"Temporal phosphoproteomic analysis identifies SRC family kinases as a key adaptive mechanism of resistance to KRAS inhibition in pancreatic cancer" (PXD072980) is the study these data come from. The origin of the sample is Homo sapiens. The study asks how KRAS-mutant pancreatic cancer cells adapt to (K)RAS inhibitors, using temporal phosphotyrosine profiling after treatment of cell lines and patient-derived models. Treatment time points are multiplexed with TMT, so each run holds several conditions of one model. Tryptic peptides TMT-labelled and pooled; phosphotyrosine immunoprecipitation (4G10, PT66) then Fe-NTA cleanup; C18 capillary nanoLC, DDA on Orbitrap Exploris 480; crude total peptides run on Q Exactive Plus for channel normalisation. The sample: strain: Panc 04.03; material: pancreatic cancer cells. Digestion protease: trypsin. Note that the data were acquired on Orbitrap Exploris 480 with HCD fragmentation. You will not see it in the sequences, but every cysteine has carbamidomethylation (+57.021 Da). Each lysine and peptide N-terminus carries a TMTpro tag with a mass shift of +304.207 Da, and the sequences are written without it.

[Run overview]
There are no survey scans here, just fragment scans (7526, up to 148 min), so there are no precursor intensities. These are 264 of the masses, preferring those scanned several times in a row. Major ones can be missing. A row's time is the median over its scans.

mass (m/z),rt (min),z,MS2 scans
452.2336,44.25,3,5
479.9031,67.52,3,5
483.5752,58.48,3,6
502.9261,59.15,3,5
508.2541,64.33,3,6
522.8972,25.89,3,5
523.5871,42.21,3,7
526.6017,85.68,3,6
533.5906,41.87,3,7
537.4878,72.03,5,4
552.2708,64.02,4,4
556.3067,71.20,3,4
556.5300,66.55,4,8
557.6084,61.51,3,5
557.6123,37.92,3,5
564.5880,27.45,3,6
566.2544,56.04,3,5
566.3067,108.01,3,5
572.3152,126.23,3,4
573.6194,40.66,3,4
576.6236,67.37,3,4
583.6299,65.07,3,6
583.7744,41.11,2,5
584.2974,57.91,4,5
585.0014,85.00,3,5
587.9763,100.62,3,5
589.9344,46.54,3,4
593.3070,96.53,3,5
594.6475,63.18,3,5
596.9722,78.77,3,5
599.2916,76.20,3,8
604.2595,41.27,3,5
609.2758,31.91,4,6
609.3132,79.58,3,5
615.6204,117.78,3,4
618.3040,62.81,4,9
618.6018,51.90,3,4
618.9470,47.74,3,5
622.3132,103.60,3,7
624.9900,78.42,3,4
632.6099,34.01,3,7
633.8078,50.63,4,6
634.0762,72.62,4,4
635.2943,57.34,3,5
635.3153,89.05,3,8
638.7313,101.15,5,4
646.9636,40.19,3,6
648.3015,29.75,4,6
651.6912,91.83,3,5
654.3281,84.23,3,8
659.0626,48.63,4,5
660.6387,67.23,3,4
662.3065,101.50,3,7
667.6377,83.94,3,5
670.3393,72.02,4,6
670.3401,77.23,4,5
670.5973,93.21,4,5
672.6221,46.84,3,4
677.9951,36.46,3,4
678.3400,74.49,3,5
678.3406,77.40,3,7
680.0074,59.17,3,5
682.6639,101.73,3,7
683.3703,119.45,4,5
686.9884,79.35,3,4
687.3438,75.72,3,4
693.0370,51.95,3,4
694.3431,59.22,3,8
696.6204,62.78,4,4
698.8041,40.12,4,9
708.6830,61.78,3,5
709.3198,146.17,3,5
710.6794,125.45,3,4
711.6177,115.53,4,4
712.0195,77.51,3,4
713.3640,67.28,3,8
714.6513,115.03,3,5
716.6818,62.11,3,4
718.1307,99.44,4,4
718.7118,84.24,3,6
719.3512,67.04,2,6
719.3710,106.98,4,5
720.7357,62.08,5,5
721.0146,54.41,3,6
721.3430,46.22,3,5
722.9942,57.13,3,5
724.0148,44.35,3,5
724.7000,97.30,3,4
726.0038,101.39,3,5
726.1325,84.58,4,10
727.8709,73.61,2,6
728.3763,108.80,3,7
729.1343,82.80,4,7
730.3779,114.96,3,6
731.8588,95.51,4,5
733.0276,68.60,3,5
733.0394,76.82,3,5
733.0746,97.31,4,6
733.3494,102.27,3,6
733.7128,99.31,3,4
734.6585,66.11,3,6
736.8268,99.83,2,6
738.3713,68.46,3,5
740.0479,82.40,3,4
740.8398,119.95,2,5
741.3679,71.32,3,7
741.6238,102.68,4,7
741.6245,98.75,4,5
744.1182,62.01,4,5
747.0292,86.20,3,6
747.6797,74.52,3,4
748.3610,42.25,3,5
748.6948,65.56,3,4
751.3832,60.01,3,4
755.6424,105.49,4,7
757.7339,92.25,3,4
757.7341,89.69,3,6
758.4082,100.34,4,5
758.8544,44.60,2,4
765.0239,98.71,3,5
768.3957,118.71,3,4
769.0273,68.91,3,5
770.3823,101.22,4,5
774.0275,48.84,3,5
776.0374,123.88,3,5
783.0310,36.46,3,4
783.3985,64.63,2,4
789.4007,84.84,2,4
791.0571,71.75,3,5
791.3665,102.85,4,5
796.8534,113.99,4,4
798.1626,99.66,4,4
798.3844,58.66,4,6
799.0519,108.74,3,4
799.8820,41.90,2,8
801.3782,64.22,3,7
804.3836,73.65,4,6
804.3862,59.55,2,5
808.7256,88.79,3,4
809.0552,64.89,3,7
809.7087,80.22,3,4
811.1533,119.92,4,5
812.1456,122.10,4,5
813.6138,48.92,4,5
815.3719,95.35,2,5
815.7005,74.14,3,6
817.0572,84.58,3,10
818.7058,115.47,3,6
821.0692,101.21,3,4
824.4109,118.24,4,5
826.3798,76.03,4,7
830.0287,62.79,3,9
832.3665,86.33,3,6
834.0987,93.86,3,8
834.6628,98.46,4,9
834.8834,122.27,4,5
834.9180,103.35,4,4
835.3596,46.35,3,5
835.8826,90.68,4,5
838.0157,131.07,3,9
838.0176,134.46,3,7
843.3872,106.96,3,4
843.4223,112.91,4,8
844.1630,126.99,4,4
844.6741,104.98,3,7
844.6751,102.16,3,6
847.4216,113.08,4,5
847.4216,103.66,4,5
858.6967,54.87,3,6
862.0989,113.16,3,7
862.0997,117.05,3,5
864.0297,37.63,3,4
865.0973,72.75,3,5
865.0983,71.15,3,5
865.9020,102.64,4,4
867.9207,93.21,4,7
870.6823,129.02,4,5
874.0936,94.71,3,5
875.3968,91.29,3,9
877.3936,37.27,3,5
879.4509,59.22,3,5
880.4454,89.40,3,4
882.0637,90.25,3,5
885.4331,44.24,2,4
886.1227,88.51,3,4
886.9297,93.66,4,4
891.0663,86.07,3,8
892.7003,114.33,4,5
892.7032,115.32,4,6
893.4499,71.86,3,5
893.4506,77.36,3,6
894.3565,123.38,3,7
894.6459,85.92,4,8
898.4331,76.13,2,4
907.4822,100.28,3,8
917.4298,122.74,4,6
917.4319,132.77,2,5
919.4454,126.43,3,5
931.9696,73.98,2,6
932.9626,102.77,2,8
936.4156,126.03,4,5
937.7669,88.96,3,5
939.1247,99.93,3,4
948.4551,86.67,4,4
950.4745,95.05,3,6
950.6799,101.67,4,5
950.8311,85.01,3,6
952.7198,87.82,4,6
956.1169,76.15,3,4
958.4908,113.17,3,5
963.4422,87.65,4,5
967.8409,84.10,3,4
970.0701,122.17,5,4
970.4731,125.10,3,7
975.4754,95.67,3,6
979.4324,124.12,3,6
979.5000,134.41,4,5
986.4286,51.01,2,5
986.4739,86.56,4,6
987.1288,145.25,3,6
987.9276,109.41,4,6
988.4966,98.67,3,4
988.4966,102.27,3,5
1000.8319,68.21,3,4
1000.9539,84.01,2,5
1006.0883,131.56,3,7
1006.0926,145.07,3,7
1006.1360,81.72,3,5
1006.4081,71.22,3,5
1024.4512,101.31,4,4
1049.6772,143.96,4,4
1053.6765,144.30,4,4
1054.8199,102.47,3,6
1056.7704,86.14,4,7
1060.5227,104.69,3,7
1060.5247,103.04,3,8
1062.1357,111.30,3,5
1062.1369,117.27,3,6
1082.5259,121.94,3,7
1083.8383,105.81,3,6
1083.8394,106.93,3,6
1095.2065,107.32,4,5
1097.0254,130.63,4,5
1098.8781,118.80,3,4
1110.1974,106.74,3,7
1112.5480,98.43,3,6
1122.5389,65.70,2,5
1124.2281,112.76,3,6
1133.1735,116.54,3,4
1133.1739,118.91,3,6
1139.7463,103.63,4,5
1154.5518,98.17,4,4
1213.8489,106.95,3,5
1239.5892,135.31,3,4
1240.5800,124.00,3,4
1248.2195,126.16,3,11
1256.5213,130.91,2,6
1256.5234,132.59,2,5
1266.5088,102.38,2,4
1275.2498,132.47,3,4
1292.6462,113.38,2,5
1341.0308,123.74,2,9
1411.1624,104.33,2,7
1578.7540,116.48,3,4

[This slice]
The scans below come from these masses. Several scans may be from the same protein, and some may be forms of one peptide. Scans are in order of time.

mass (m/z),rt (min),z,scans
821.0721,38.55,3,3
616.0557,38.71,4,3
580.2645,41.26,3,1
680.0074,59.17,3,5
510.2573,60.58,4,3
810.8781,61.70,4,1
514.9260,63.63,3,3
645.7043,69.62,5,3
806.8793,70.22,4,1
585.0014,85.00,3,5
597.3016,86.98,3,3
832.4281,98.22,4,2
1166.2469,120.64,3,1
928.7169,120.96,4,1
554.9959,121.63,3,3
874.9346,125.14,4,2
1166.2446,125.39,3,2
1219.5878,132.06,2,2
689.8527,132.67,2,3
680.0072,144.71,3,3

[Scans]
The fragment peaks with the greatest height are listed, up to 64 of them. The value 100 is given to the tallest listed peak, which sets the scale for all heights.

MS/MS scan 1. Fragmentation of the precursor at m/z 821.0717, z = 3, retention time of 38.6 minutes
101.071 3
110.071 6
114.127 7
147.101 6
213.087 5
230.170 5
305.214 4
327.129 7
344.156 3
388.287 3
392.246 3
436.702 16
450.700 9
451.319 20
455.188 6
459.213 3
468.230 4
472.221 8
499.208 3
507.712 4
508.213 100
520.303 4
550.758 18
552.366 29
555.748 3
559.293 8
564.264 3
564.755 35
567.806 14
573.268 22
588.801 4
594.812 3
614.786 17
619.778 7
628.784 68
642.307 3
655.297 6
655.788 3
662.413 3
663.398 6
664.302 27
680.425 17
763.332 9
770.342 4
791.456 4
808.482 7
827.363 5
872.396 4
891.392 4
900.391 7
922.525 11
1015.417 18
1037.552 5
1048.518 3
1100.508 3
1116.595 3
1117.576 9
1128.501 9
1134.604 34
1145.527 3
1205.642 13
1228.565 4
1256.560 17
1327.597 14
Potential peptides:
#1 SQY(+79.97)HDLQAPDNQQTK [99%]
Fragment matches:
Imm-Q: 101.071
Imm-H: 110.071
int(PD): 213.087
intact tag: 305.214
int(PDN): 327.129
b1: 392.246
b4++: 450.700
y1: 451.319
int(PDNQ): 455.188
b5-H2O++: 499.208
b5++: 508.213
b2: 520.303
y2: 552.366
b6-H2O++: 555.748
y7-NH3++: 559.293
b6++: 564.755
y7++: 567.806
y8-NH3++: 594.812
b7-H2O++: 619.778
b7++: 628.784
b8-H2O++: 655.297
b8-NH3++: 655.788
y3-H2O: 662.413
y3-NH3: 663.398
b8++: 664.302
y3: 680.425
b3: 763.332
b10++: 770.342
y4-NH3: 791.456
y4: 808.482
b11++: 827.363
a4: 872.396
b12++: 891.392
b4: 900.391
y5: 922.525
b5: 1015.417
y6: 1037.552
a6: 1100.508
y7-H2O: 1116.595
y7-NH3: 1117.576
b6: 1128.501
y7: 1134.604
y8: 1205.642
a7: 1228.565
b7: 1256.560
b8: 1327.597

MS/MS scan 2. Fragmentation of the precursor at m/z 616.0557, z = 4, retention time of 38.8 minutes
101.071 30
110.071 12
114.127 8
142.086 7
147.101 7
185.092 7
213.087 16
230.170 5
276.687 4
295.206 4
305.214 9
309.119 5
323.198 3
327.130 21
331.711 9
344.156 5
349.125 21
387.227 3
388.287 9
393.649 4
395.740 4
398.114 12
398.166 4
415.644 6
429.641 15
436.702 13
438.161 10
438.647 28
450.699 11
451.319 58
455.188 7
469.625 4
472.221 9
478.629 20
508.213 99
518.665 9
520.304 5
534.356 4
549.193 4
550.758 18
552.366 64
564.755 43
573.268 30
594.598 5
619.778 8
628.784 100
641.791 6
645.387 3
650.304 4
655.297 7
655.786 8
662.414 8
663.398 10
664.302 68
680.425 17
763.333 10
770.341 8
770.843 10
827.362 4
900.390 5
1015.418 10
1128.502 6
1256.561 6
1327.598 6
Same neutral mass as scan 1, in a different charge state and at about the same time. Recurring here: scan 1's b7++, b8, b8++, b10++, b11++, y1, y2 and y3.
Potential peptides:
#1 SQY(+79.97)HDLQAPDNQQTK [99%]
Fragment matches:
Imm-Q: 101.071
Imm-H: 110.071
int(PD-CO): 185.092
int(PD): 213.087
y2++: 276.687
intact tag: 305.214
int(PDN): 327.130
y3-H2O++: 331.711
y4-H2O++: 395.740
int(APDN): 398.166
b4++: 450.699
y1: 451.319
int(PDNQ): 455.188
b5++: 508.213
b2: 520.304
y2-H2O: 534.356
y2: 552.366
b6++: 564.755
b7-H2O++: 619.778
b7++: 628.784
b8-H2O++: 655.297
b8-NH3++: 655.786
y3-H2O: 662.414
y3-NH3: 663.398
b8++: 664.302
y3: 680.425
b3: 763.333
b10++: 770.341
b10++ iso1: 770.843
b11++: 827.362
b4: 900.390
b5: 1015.418
b6: 1128.502
b7: 1256.561
b8: 1327.598

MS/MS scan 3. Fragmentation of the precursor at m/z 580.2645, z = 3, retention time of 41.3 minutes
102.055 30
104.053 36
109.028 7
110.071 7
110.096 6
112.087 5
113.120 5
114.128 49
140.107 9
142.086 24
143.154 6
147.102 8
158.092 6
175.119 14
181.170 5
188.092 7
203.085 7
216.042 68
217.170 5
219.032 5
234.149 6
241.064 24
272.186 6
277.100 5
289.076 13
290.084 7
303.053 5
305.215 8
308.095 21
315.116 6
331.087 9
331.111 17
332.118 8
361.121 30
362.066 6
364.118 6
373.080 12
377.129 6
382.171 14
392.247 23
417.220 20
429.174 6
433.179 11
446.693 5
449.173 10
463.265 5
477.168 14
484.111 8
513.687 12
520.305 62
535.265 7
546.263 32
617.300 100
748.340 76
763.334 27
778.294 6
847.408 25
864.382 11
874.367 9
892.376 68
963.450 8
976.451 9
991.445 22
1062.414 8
Potential peptides:
#1 SQY(+79.97)EVMAEQNR [99%]
Fragment matches:
Imm-E: 102.055
Imm-M: 104.053
Imm-R-NH3: 112.087
y1-NH3: 158.092
y1: 175.119
int(MA): 203.085
Imm-Y(ph): 216.042
intact tag: 305.215
int(Y(+79.97)E): 373.080
b1: 392.247
y3: 417.220
b2: 520.305
y4: 546.263
y5: 617.300
y6: 748.340
b3: 763.334
y7: 847.408
a4: 864.382
b4-H2O: 874.367
b4: 892.376
a5: 963.450
y8: 976.451
b5: 991.445

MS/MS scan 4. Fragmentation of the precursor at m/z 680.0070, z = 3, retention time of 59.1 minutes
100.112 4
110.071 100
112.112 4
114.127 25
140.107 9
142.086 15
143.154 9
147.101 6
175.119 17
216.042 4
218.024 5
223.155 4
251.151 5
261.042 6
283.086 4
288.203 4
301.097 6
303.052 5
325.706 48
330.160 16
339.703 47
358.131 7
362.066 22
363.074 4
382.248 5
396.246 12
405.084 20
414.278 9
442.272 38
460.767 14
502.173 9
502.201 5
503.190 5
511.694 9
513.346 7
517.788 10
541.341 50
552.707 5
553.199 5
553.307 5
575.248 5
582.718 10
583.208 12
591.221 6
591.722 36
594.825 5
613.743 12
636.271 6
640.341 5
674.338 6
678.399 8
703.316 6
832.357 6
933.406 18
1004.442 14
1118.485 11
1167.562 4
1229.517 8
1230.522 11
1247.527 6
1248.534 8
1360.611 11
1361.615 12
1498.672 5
Potential peptides:
#1 HVHLENATEY(+79.97)ATLR [99%]
Fragment matches:
Imm-H: 110.071
y1: 175.119
Imm-Y(ph): 216.042
int(HL-CO): 223.155
int(HL): 251.151
y2: 288.203
b3++: 339.703
b4++: 396.246
a1: 414.278
b1: 442.272
b5++: 460.767
a2: 513.346
b6++: 517.788
b2: 541.341
b7++: 553.307
b8-H2O++: 594.825
b3: 678.399
y5: 703.316
y6: 832.357
y7: 933.406
y8: 1004.442
y9: 1118.485
y10-H2O: 1229.517
y10-H2O iso1: 1230.522
y10: 1247.527
y10 iso1: 1248.534
y11: 1360.611
y11 iso1: 1361.615

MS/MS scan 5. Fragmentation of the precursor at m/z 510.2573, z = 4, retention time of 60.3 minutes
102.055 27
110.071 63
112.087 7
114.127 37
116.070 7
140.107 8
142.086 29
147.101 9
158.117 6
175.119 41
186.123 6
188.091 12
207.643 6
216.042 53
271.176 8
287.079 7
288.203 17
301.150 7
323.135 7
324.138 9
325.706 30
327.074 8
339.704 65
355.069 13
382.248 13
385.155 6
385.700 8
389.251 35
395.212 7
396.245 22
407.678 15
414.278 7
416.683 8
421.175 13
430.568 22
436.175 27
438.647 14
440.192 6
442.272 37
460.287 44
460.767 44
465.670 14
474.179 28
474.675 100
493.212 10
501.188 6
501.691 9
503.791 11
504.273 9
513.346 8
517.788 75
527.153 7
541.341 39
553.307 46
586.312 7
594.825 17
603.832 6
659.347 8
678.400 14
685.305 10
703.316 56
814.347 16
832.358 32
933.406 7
Same neutral mass as scan 4, in a different charge state. Shared peaks include scan 4's b5++, b6++, b7++, y1, y2, y5, y6 and y7.
Potential peptides:
#1 HVHLENATEY(+79.97)ATLR [99%]
Fragment matches:
Imm-E: 102.055
Imm-H: 110.071
Imm-R-NH3: 112.087
y1: 175.119
y3-H2O++: 186.123
Imm-Y(ph): 216.042
b2++: 271.176
y2: 288.203
b3++: 339.704
y3: 389.251
b4++: 396.245
y6-H2O++: 407.678
a1: 414.278
y6++: 416.683
b1: 442.272
y4: 460.287
b5++: 460.767
a2: 513.346
b6++: 517.788
b2: 541.341
b7++: 553.307
b8-H2O++: 594.825
b8++: 603.832
b9-H2O++: 659.347
b3: 678.400
y5-H2O: 685.305
y5: 703.316
y6-H2O: 814.347
y6: 832.358
y7: 933.406

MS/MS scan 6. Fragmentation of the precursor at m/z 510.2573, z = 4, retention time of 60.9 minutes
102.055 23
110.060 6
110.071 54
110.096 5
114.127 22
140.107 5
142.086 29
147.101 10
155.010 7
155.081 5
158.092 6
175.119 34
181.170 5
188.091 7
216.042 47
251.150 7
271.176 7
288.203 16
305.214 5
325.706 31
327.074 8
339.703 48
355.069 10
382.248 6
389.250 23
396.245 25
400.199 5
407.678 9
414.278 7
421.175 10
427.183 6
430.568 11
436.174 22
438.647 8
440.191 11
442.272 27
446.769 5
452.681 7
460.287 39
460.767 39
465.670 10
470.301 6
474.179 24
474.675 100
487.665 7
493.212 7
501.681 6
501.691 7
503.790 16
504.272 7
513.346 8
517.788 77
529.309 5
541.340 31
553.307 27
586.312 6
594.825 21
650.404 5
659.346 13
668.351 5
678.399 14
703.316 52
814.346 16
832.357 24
Same precursor as scan 5. Recurring here: scan 5's b6++, b7++, y1, y2, y3, y4, y5 and y6.
Potential peptides:
#1 HVHLENATEY(+79.97)ATLR [99%]
Fragment matches:
Imm-E: 102.055
Imm-H: 110.071
y1-NH3: 158.092
y1: 175.119
Imm-Y(ph): 216.042
int(HL): 251.150
b2++: 271.176
y2: 288.203
intact tag: 305.214
b3++: 339.703
y3: 389.250
b4++: 396.245
y6-H2O++: 407.678
a1: 414.278
b1: 442.272
y4: 460.287
b5++: 460.767
a2: 513.346
b6++: 517.788
b2: 541.340
b7++: 553.307
b8-H2O++: 594.825
a3: 650.404
b9-H2O++: 659.346
b9++: 668.351
b3: 678.399
y5: 703.316
y6-H2O: 814.346
y6: 832.357

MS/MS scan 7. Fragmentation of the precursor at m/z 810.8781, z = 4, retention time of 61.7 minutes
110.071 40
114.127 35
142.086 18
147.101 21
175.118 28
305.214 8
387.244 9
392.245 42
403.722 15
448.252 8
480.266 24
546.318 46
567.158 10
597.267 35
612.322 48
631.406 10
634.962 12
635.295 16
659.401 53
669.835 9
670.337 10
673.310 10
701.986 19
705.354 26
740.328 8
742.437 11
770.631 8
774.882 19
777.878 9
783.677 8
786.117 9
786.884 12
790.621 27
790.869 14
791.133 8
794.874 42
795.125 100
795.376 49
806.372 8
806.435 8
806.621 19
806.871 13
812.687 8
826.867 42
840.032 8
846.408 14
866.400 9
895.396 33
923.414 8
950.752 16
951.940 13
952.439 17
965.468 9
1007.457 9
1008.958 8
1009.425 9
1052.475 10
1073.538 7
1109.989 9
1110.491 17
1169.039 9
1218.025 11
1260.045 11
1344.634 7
Potential peptides:
#1 SPGLM(+15.99)SEDSNLHY(+79.97)ADIQVCSRPHAR [99%]
Fragment matches:
Imm-H: 110.071
y1: 175.118
intact tag: 305.214
b1: 392.245
y4: 480.266
b3: 546.318
int(HY(+79.97)AD): 567.158
y14+++: 597.267
y10++: 612.322
a4: 631.406
y15+++: 634.962
y15+++ iso1: 635.295
b4: 659.401
y11++: 669.835
y11++ iso1: 670.337
y17+++: 701.986
y12++: 705.354
y18+++: 740.328
b5-CH4SO: 742.437
b12++: 794.874
b12++ iso1: 795.376
parent-H2O++++: 806.372
b5: 806.435
parent-NH3++++: 806.621
parent-NH3++++ iso1: 806.871
y13++: 826.867
y7-NH3: 866.400
y14++: 895.396
y15++: 951.940
y15++ iso1: 952.439
y8-NH3: 965.468
y16++: 1008.958
b15++: 1009.425
y17++: 1052.475
b8-CH4SO: 1073.538
y18++: 1109.989
y18++ iso1: 1110.491
y20++: 1218.025

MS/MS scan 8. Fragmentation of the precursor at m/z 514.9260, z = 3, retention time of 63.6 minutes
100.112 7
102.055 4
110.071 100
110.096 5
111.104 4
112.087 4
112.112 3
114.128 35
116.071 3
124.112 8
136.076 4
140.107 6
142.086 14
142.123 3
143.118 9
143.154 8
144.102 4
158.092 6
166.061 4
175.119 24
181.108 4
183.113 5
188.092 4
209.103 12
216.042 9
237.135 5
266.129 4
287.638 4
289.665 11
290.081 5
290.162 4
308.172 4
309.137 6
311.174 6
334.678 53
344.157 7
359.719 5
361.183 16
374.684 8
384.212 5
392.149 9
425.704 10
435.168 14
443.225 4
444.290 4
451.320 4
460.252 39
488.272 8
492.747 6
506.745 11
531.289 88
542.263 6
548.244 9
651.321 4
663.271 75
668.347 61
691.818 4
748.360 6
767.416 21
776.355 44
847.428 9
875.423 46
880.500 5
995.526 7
Potential peptides:
#1 Y(+79.97)DIVHAVGER [99%]
Fragment matches:
Imm-E: 102.055
Imm-H: 110.071
Imm-R-NH3: 112.087
Imm-Y: 136.076
y1-NH3: 158.092
y1: 175.119
int(HA-CO): 181.108
int(HA): 209.103
Imm-Y(ph): 216.042
int(VH): 237.135
int(VHA): 308.172
y6++: 334.678
y3-NH3: 344.157
y3: 361.183
y7++: 384.212
y4-NH3: 443.225
y4: 460.252
b5++: 506.745
y5: 531.289
b6++: 542.263
b1: 548.244
y6-NH3: 651.321
b2: 663.271
y6: 668.347
a3: 748.360
y7: 767.416
b3: 776.355
a4: 847.428
b4: 875.423
y8: 880.500
y9: 995.526

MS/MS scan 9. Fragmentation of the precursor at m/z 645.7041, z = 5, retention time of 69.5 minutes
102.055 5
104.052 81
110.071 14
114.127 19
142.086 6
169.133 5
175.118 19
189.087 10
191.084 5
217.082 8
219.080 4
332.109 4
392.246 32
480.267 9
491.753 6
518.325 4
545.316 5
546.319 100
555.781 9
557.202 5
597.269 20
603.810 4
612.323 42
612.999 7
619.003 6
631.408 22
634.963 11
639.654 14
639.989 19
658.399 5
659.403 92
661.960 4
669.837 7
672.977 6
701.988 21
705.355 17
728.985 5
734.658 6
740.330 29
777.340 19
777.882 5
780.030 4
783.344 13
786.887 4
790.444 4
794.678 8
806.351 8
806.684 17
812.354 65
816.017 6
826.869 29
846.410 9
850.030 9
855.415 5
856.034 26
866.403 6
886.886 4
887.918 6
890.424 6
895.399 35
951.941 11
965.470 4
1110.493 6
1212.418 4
Against scan 7, this peptide measures about 16.00 Da lighter. The peaks in common include that scan's y12++, y13++, y14++, y14+++, y15++, y15+++, y17+++ and y18+++. Shifted by that mass, divided by the ion's charge: scan 7's b5 to 790.444, b12++ to 786.887.
Potential peptides:
#1 SPGLMSEDSNLHY(+79.97)ADIQVCSRPHAR [98%]
Fragment matches:
Imm-E: 102.055
Imm-M: 104.052
Imm-H: 110.071
y1: 175.118
int(SE-CO): 189.087
int(MS-CO): 191.084
int(SE): 217.082
int(MS): 219.080
int(SED): 332.109
b1: 392.246
y4: 480.267
y8++: 491.753
a3: 518.325
b3: 546.319
y9++: 555.781
y14+++: 597.269
y10-NH3++: 603.810
y10++: 612.323
a4: 631.408
y15+++: 634.963
b4: 659.403
y11++: 669.837
y16+++: 672.977
y17+++: 701.988
y12++: 705.355
y18+++: 740.330
b12-H2O++: 777.882
y19+++: 783.344
b12++: 786.887
b5: 790.444
y20+++: 812.354
y13++: 826.869
y21+++: 856.034
y7-NH3: 866.403
y14-NH3++: 886.886
y14++: 895.399
y15++: 951.941
y8-NH3: 965.470

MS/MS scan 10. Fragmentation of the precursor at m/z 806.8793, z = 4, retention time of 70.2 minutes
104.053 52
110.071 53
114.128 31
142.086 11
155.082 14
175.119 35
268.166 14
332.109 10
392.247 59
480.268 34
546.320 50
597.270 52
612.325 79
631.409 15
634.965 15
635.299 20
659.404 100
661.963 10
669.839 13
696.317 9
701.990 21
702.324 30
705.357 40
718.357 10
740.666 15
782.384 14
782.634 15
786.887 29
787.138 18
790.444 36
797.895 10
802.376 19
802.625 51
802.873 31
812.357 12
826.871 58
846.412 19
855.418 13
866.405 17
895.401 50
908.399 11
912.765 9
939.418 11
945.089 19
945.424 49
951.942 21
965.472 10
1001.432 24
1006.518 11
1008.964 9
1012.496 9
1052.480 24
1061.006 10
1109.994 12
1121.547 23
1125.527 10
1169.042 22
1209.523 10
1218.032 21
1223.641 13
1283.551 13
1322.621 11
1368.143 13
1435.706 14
Same neutral mass as scan 9, at another charge. Recurring here: scan 9's y12++, y13++, y14++, y14+++, y15++, y15+++, y17+++ and y20+++.
Potential peptides:
#1 SPGLMSEDSNLHY(+79.97)ADIQVCSRPHAR [99%]
Fragment matches:
Imm-M: 104.053
Imm-H: 110.071
int(PG): 155.082
y1: 175.119
int(PGL): 268.166
int(SED): 332.109
b1: 392.247
y4: 480.268
b3: 546.320
y14+++: 597.270
y10++: 612.325
a4: 631.409
y15+++: 634.965
y15+++ iso1: 635.299
b4: 659.404
y11++: 669.839
y17+++: 701.990
y17+++ iso1: 702.324
y12++: 705.357
parent-H3PO4++++: 782.384
parent-H3PO4++++ iso1: 782.634
b12++: 786.887
b5: 790.444
parent-H2O++++: 802.376
parent-NH3++++: 802.625
parent-NH3++++ iso1: 802.873
y20+++: 812.357
y13++: 826.871
y7-NH3: 866.405
y14++: 895.401
b13++: 908.399
y24+++: 945.089
y24+++ iso1: 945.424
y15++: 951.942
y8-NH3: 965.472
b15++: 1001.432
b7: 1006.518
y16++: 1008.964
y17++: 1052.480
y18++: 1109.994
b8: 1121.547
y20-NH3++: 1209.523
y20++: 1218.032
y10: 1223.641
y21++: 1283.551
b10: 1322.621
b11: 1435.706

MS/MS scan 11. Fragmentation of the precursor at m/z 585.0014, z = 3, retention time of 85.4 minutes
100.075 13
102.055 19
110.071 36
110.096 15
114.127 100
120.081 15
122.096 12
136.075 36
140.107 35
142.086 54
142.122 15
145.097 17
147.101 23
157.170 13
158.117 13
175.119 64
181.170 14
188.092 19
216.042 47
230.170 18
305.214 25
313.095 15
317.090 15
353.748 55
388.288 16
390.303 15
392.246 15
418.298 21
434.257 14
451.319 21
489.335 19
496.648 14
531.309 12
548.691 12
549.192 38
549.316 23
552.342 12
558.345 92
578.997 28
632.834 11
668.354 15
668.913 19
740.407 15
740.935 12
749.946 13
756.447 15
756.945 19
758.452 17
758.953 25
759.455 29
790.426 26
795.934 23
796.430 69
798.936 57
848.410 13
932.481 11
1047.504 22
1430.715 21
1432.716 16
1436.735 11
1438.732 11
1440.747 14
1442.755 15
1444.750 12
Potential peptides:
#1 LASY(+79.97)LDKVR [98%]
Fragment matches:
Imm-Y: 136.075
y1: 175.119
Imm-Y(ph): 216.042
intact tag: 305.214
y3++: 353.748
a1: 390.303
b1: 418.298
b2: 489.335
parent-H3PO4+++: 552.342
parent-H2O+++: 578.997
y7++: 632.834
y8++: 668.354
b7++: 740.407
b5: 932.481
b6: 1047.504

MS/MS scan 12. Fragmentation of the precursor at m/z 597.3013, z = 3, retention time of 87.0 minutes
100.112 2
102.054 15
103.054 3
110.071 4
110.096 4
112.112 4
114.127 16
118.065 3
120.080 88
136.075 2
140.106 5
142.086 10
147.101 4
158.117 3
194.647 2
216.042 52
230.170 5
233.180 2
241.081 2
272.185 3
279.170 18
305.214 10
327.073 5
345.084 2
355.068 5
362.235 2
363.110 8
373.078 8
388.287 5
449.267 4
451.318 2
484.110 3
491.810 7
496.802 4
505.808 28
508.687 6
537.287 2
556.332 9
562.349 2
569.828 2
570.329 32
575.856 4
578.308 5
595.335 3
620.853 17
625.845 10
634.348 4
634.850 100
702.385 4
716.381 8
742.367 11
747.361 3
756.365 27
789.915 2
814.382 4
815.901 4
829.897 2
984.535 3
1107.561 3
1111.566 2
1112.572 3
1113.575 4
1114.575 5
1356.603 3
Potential peptides:
#1 GSEKEEY(+79.97)FI [99%]
Fragment matches:
Imm-E: 102.054
Imm-F: 120.080
Imm-Y: 136.075
Imm-Y(ph): 216.042
y2: 279.170
intact tag: 305.214
int(EY(+79.97)-CO): 345.084
int(EY(+79.97)-H2O): 355.068
b1: 362.235
int(EY(+79.97)): 373.078
b2: 449.267
b4-H2O++: 496.802
b4++: 505.808
int(EK): 562.349
b5++: 570.329
b3: 578.308
b6-H2O++: 625.845
b6++: 634.850
b7-H2O++: 747.361
b7++: 756.365
b8++: 829.897

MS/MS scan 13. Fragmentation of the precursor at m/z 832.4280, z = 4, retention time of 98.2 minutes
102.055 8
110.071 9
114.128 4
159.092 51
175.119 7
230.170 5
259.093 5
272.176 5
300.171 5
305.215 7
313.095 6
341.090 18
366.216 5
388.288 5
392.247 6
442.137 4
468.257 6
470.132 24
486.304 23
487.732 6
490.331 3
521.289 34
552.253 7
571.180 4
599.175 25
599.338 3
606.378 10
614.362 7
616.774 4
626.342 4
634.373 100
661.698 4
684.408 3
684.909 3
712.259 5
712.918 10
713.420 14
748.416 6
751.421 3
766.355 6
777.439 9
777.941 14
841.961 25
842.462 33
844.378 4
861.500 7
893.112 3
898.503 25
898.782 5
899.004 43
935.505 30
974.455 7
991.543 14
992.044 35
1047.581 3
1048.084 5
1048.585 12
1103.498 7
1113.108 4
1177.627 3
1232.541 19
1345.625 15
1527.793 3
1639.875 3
Potential peptides:
#1 SELPY(+79.97)EELWLEEGKPSHQPLTR [99%]
Fragment matches:
Imm-E: 102.055
Imm-H: 110.071
Imm-W: 159.092
y1: 175.119
int(EE): 259.093
int(LW-CO): 272.176
int(LW): 300.171
intact tag: 305.215
int(PY(+79.97)-CO): 313.095
int(PY(+79.97)): 341.090
b1: 392.247
y8++: 468.257
int(PY(+79.97)E): 470.132
y4: 486.304
int(GK): 490.331
b2: 521.289
int(PY(+79.97)EE): 599.175
y13+++: 599.338
a3: 606.378
y5: 614.362
b3: 634.373
y9++: 684.408
y9++ iso1: 684.909
int(PY(+79.97)EEL): 712.259
y10++: 712.918
b4-H2O: 713.420
int(EEGK): 748.416
y6: 751.421
y11++: 777.439
y11++ iso1: 777.941
y12++: 841.961
y12++ iso1: 842.462
y13++: 898.503
y13++ iso1: 899.004
y8: 935.505
b5: 974.455
y14++: 991.543
y15++: 1048.084
b6: 1103.498
b7: 1232.541
b8: 1345.625

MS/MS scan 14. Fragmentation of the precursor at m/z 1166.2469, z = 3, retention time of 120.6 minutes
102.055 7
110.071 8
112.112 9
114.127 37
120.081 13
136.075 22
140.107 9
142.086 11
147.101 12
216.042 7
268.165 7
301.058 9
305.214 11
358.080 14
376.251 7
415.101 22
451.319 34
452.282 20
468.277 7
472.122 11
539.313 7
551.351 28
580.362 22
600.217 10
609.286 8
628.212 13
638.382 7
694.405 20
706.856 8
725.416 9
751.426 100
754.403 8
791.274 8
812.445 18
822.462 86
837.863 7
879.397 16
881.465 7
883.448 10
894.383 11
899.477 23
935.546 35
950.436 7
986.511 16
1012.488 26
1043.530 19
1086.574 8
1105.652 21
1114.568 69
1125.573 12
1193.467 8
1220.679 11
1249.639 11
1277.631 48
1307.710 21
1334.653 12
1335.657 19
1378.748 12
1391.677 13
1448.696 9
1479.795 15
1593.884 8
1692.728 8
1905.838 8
Potential peptides:
#1 FVSSSSSGAYGGGY(+79.97)GGVLTASDGLLAGNEK [98%]
Fragment matches:
Imm-E: 102.055
Imm-F: 120.081
Imm-Y: 136.075
Imm-Y(ph): 216.042
int(GY(+79.97)): 301.058
intact tag: 305.214
int(GGY(+79.97)): 358.080
int(GGGY(+79.97)): 415.101
y1: 451.319
b1: 452.282
y6++: 468.277
b2: 551.351
y2: 580.362
b3: 638.382
y3: 694.405
b4: 725.416
y4: 751.426
b5: 812.445
y5: 822.462
b6-H2O: 881.465
b6: 899.477
y6: 935.546
b7: 986.511
b8: 1043.530
a9: 1086.574
y8: 1105.652
b9: 1114.568
y9: 1220.679
a10: 1249.639
b10: 1277.631
y10: 1307.710
b11: 1334.653
b11 iso1: 1335.657
y11: 1378.748
b12: 1391.677
b13: 1448.696
y12: 1479.795

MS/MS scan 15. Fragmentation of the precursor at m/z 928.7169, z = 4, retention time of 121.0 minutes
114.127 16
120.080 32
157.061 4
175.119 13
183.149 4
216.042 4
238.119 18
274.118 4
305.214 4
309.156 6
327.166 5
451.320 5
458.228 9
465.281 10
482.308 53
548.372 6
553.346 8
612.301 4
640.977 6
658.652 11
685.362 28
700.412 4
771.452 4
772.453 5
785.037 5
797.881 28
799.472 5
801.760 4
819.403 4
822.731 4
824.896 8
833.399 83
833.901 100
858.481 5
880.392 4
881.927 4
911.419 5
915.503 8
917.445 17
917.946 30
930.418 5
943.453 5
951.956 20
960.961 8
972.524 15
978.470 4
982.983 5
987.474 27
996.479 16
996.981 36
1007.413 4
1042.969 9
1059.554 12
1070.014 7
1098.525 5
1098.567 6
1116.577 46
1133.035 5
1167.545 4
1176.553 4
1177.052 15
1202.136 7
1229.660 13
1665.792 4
Potential peptides:
#1 GPSPRPPATAY(+79.97)DAPASAFGSSLLGSGGSAFAPPLR [99%]
Fragment matches:
Imm-F: 120.080
y1: 175.119
Imm-Y(ph): 216.042
intact tag: 305.214
int(APAS): 327.166
y4-NH3: 465.281
y4: 482.308
y5: 553.346
y6: 700.412
y7: 771.452
b12++: 797.881
b5: 799.472
b13++: 833.399
b13++ iso1: 833.901
y8: 858.481
b14++: 881.927
y9: 915.503
b15++: 917.445
b15++ iso1: 917.946
b16-H2O++: 951.956
b16++: 960.961
y10: 972.524
b17-H2O++: 987.474
b17++: 996.479
b17++ iso1: 996.981
y11: 1059.554
b18++: 1070.014
b19++: 1098.525
y12-H2O: 1098.567
y12: 1116.577
b20-H2O++: 1133.035
b21-H2O++: 1176.553
b21-NH3++: 1177.052
y13: 1229.660
b13: 1665.792

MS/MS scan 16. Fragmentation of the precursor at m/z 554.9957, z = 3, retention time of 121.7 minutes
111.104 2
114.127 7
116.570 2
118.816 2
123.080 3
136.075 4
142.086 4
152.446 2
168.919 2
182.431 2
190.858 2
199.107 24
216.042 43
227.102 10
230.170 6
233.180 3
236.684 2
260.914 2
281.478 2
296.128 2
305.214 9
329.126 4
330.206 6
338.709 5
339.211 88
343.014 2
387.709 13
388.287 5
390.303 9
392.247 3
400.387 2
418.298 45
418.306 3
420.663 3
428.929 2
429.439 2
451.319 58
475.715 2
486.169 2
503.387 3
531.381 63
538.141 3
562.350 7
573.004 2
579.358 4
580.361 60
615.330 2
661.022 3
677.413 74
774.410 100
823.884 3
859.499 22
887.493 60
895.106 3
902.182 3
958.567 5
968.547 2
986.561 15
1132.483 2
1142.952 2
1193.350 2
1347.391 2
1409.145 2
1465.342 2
Potential peptides:
#1 LIY(+79.97)LVPEK [99%]
Fragment matches:
Imm-Y: 136.075
int(PE-CO): 199.107
Imm-Y(ph): 216.042
int(PE): 227.102
intact tag: 305.214
y3-H2O++: 330.206
y3++: 339.211
a1: 390.303
b1: 418.298
y1: 451.319
a2: 503.387
b2: 531.381
y2-H2O: 562.350
y2: 580.361
y3: 677.413
b3: 774.410
a4: 859.499
b4: 887.493
a5: 958.567
b5-H2O: 968.547
b5: 986.561

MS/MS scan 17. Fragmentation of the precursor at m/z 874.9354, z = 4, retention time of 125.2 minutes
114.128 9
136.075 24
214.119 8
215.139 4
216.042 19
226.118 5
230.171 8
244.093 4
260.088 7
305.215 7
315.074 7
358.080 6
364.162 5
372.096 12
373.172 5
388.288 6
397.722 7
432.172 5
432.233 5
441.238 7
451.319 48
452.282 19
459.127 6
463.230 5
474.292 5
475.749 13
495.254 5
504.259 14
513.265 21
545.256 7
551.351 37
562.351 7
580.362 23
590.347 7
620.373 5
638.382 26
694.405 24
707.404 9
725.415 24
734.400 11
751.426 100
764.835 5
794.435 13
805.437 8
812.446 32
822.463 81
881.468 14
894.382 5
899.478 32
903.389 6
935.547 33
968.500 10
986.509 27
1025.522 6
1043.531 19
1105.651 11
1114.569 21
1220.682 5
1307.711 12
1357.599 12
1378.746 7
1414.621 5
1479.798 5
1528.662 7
Same neutral mass as scan 14, at another charge, but 5 min later. A modification may sit on another residue here, which would move the fragments between the two sites. Recurring here: scan 14's y4, y5, y6, y8, y9, y10, y11 and y12.
Potential peptides:
#1 FVSSSSSGAY(+79.97)GGGYGGVLTASDGLLAGNEK [99%]
Fragment matches:
Imm-Y: 136.075
int(GGV): 214.119
int(LT): 215.139
Imm-Y(ph): 216.042
int(NE): 244.093
int(SDG): 260.088
intact tag: 305.215
int(AY(+79.97)): 315.074
int(Y(+79.97)GG): 358.080
int(GAY(+79.97)): 372.096
int(SDGL): 373.172
y1: 451.319
b1: 452.282
int(SGAY(+79.97)): 459.127
b2: 551.351
y2-H2O: 562.351
y2: 580.362
b3-H2O: 620.373
b3: 638.382
y3: 694.405
b4-H2O: 707.404
b4: 725.415
y4-NH3: 734.400
y4: 751.426
b5-H2O: 794.435
y5-NH3: 805.437
b5: 812.446
y5: 822.463
b6-H2O: 881.468
b6: 899.478
y6: 935.547
b7-H2O: 968.500
b7: 986.509
b8-H2O: 1025.522
b8: 1043.531
y8: 1105.651
b9: 1114.569
y9: 1220.682
y10: 1307.711
b10: 1357.599
y11: 1378.746
b11: 1414.621
y12: 1479.798
b13: 1528.662

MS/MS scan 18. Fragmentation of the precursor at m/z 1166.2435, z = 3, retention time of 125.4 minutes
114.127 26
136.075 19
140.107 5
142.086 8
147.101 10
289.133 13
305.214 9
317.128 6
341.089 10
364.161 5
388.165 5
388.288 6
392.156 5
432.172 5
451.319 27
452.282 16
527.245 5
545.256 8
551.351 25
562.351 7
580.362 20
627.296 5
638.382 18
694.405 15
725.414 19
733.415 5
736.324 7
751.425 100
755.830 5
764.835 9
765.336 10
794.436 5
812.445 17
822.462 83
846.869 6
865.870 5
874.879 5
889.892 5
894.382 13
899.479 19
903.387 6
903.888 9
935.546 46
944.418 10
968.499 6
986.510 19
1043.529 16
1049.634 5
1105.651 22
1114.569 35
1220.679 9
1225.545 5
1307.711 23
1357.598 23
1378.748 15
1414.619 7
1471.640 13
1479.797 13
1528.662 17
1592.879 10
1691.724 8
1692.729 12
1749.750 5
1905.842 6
The same neutral mass as scan 17, in a different charge state and at about the same time. Shared peaks include scan 17's y4, y5, y6, y8, y9, y10, y11 and y12.
Potential peptides:
#1 FVSSSSSGAY(+79.97)GGGYGGVLTASDGLLAGNEK [99%]
Fragment matches:
Imm-Y: 136.075
intact tag: 305.214
y1: 451.319
b1: 452.282
b2: 551.351
y2-H2O: 562.351
y2: 580.362
b3: 638.382
y3: 694.405
b4: 725.414
y4-H2O: 733.415
y4: 751.425
b5-H2O: 794.436
b5: 812.445
y5: 822.462
b6: 899.479
y6: 935.546
b7-H2O: 968.499
b7: 986.510
b8: 1043.529
y8: 1105.651
b9: 1114.569
y9: 1220.679
y10: 1307.711
b10: 1357.598
y11: 1378.748
b11: 1414.619
b12: 1471.640
y12: 1479.797
b13: 1528.662
y13: 1592.879
b14: 1691.724
b14 iso1: 1692.729

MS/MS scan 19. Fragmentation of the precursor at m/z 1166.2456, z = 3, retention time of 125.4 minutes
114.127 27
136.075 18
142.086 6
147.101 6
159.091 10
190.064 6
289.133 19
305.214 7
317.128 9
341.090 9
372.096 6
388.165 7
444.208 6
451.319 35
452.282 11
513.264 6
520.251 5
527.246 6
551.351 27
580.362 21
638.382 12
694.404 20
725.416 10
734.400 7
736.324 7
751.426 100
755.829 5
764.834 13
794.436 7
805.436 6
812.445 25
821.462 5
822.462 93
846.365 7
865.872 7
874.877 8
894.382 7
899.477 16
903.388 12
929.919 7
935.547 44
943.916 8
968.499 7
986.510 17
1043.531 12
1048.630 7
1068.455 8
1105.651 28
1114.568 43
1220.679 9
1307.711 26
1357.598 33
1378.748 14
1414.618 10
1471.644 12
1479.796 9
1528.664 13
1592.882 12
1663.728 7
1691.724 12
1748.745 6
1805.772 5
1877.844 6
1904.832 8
The same neutral mass as scan 17, in a different charge state and at about the same time. Recurring here: that scan's y4, y5, y6, y8, y9, y10, y11 and y12.
Potential peptides:
#1 FVSSSSSGAY(+79.97)GGGYGGVLTASDGLLAGNEK [99%]
Fragment matches:
Imm-Y: 136.075
intact tag: 305.214
int(GAY(+79.97)): 372.096
y1: 451.319
b1: 452.282
b2: 551.351
y2: 580.362
b3: 638.382
y3: 694.404
b4: 725.416
y4-NH3: 734.400
y4: 751.426
b5-H2O: 794.436
y5-NH3: 805.436
b5: 812.445
y5: 822.462
b6: 899.477
y6: 935.547
b7-H2O: 968.499
b7: 986.510
b8: 1043.531
y7: 1048.630
y8: 1105.651
b9: 1114.568
y9: 1220.679
y10: 1307.711
b10: 1357.598
y11: 1378.748
b11: 1414.618
b12: 1471.644
y12: 1479.796
b13: 1528.664
y13: 1592.882
a14: 1663.728
b14: 1691.724
b15: 1748.745
b16: 1805.772
b17: 1904.832

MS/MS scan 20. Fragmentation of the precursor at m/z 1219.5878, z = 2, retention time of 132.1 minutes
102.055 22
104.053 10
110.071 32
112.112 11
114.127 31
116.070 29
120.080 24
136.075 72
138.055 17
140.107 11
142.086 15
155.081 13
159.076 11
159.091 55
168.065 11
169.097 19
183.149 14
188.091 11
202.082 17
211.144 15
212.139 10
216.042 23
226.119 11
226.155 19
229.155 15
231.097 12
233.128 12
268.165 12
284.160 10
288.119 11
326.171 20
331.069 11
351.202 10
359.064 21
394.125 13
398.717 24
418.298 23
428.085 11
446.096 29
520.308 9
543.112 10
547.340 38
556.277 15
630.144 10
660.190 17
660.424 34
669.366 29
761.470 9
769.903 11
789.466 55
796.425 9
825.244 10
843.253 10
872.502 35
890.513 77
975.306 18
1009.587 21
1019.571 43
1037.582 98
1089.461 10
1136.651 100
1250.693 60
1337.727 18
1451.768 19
Potential peptides:
#1 LELETFVNSNSDY(+79.97)VDVLP [95%]
Fragment matches:
Imm-E: 102.055
y1: 116.070
Imm-F: 120.080
Imm-Y: 136.075
int(NS): 202.082
y2-H2O: 211.144
Imm-Y(ph): 216.042
y2: 229.155
int(ET): 231.097
int(DY(+79.97)-CO): 331.069
int(DY(+79.97)): 359.064
b1: 418.298
int(SDY(+79.97)-H2O): 428.085
int(SDY(+79.97)): 446.096
b2: 547.340
b3: 660.424
a4: 761.470
b4: 789.466
b5-H2O: 872.502
b5: 890.513
a6: 1009.587
b6-H2O: 1019.571
b6: 1037.582
b7: 1136.651
b8: 1250.693
b9: 1337.727
b10: 1451.768

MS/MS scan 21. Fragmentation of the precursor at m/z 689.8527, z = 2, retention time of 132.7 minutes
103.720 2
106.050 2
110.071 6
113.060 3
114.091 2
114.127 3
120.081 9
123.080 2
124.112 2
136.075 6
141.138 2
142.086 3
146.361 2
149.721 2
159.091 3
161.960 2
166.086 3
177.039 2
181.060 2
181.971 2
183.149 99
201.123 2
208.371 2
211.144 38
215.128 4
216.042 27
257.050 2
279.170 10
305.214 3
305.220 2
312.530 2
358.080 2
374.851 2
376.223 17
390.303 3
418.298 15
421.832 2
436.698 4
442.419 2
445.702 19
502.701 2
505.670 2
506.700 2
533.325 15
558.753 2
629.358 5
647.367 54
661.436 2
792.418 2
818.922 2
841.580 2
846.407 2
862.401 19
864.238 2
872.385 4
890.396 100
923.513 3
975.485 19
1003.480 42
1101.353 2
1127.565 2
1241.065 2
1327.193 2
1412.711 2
Potential peptides:
#1 IDNY(+79.97)IPIF [99%]
Fragment matches:
Imm-F: 120.081
Imm-Y: 136.075
y1: 166.086
int(IP-CO): 183.149
int(IP): 211.144
Imm-Y(ph): 216.042
y2: 279.170
intact tag: 305.214
int(NY(+79.97)): 358.080
y3: 376.223
a1: 390.303
b1: 418.298
b2: 533.325
b3-H2O: 629.358
b3: 647.367
a4: 862.401
b4-H2O: 872.385
b4: 890.396
a5: 975.485
b5: 1003.480

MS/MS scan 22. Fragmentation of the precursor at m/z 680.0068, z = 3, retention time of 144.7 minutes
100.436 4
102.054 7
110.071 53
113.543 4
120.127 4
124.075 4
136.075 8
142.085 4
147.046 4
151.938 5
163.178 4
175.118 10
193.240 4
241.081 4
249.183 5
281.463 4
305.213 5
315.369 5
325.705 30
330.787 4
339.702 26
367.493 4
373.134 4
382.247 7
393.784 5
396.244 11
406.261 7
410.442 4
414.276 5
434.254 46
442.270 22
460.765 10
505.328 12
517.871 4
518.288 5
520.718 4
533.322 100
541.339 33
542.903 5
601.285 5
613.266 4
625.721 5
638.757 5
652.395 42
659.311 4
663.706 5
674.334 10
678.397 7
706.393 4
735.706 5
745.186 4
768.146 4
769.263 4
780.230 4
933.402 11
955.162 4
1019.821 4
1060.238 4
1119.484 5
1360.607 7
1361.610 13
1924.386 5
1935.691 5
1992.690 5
The same precursor as scan 4, but 86 min later. Shared peaks include scan 4's b2, b3, b3++, b4++, b5++, y1, y7 and y11.
Potential peptides:
#1 HVHLENATEY(+79.97)ATLR [99%]
Fragment matches:
Imm-E: 102.054
Imm-H: 110.071
Imm-Y: 136.075
y1: 175.118
intact tag: 305.213
b3++: 339.702
b4++: 396.244
a1: 414.276
b1: 442.270
b5++: 460.765
b2: 541.339
parent-NH3+++: 674.334
b3: 678.397
y7: 933.402
y11: 1360.607

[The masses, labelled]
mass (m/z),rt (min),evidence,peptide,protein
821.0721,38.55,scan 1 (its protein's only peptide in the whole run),SQY(+79.97)HDLQAPDNQQTK,SH2D4A (rests on one peptide)
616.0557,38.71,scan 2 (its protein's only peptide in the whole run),SQY(+79.97)HDLQAPDNQQTK,SH2D4A (rests on one peptide)
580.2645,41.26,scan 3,SQY(+79.97)EVMAEQNR,KRT19 (or a close relative)
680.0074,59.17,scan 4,HVHLENATEY(+79.97)ATLR,C11orf52
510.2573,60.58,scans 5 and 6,HVHLENATEY(+79.97)ATLR,C11orf52
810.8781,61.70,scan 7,SPGLM(+15.99)SEDSNLHY(+79.97)ADIQVCSRPHAR,C11orf52
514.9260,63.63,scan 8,Y(+79.97)DIVHAVGER,KIAA1671
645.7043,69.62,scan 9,SPGLMSEDSNLHY(+79.97)ADIQVCSRPHAR,C11orf52
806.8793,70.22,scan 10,SPGLMSEDSNLHY(+79.97)ADIQVCSRPHAR,C11orf52
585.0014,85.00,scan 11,LASY(+79.97)LDKVR,KRT19 (or a close relative)
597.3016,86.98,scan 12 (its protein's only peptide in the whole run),GSEKEEY(+79.97)FI,SMAGP (rests on one peptide)
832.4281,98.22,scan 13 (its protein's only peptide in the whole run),SELPY(+79.97)EELWLEEGKPSHQPLTR,GAREM1 (rests on one peptide)
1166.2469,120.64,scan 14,FVSSSSSGAYGGGY(+79.97)GGVLTASDGLLAGNEK,KRT19 (or a close relative)
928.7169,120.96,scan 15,GPSPRPPATAY(+79.97)DAPASAFGSSLLGSGGSAFAPPLR,PPP1R13L
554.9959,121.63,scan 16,LIY(+79.97)LVPEK,ITSN2
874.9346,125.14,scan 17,FVSSSSSGAY(+79.97)GGGYGGVLTASDGLLAGNEK,KRT19 (or a close relative)
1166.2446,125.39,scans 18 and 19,FVSSSSSGAY(+79.97)GGGYGGVLTASDGLLAGNEK,KRT19 (or a close relative)
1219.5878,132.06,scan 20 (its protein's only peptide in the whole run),LELETFVNSNSDY(+79.97)VDVLP,SH2D1B (rests on one peptide)
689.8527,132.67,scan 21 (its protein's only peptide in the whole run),IDNY(+79.97)IPIF,ATP6V0D1 (rests on one peptide)
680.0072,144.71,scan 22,HVHLENATEY(+79.97)ATLR,C11orf52

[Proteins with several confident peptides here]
- Scans 3, 11, 14, 17, 18 and 19: 3 peptides of Keratin, type I cytoskeletal 19 (KRT19, P08727). These scans cover residues 52-81, 91-99 and 254-264 of its 400 residues. 1 of the peptides could also come from a close relative.
- Scans 4, 5, 6, 7, 9, 10 and 22: 2 peptides of Uncharacterized protein C11orf52 (C11orf52, Q96A22). These scans cover residues 66-90 and 94-107 of its 123 residues.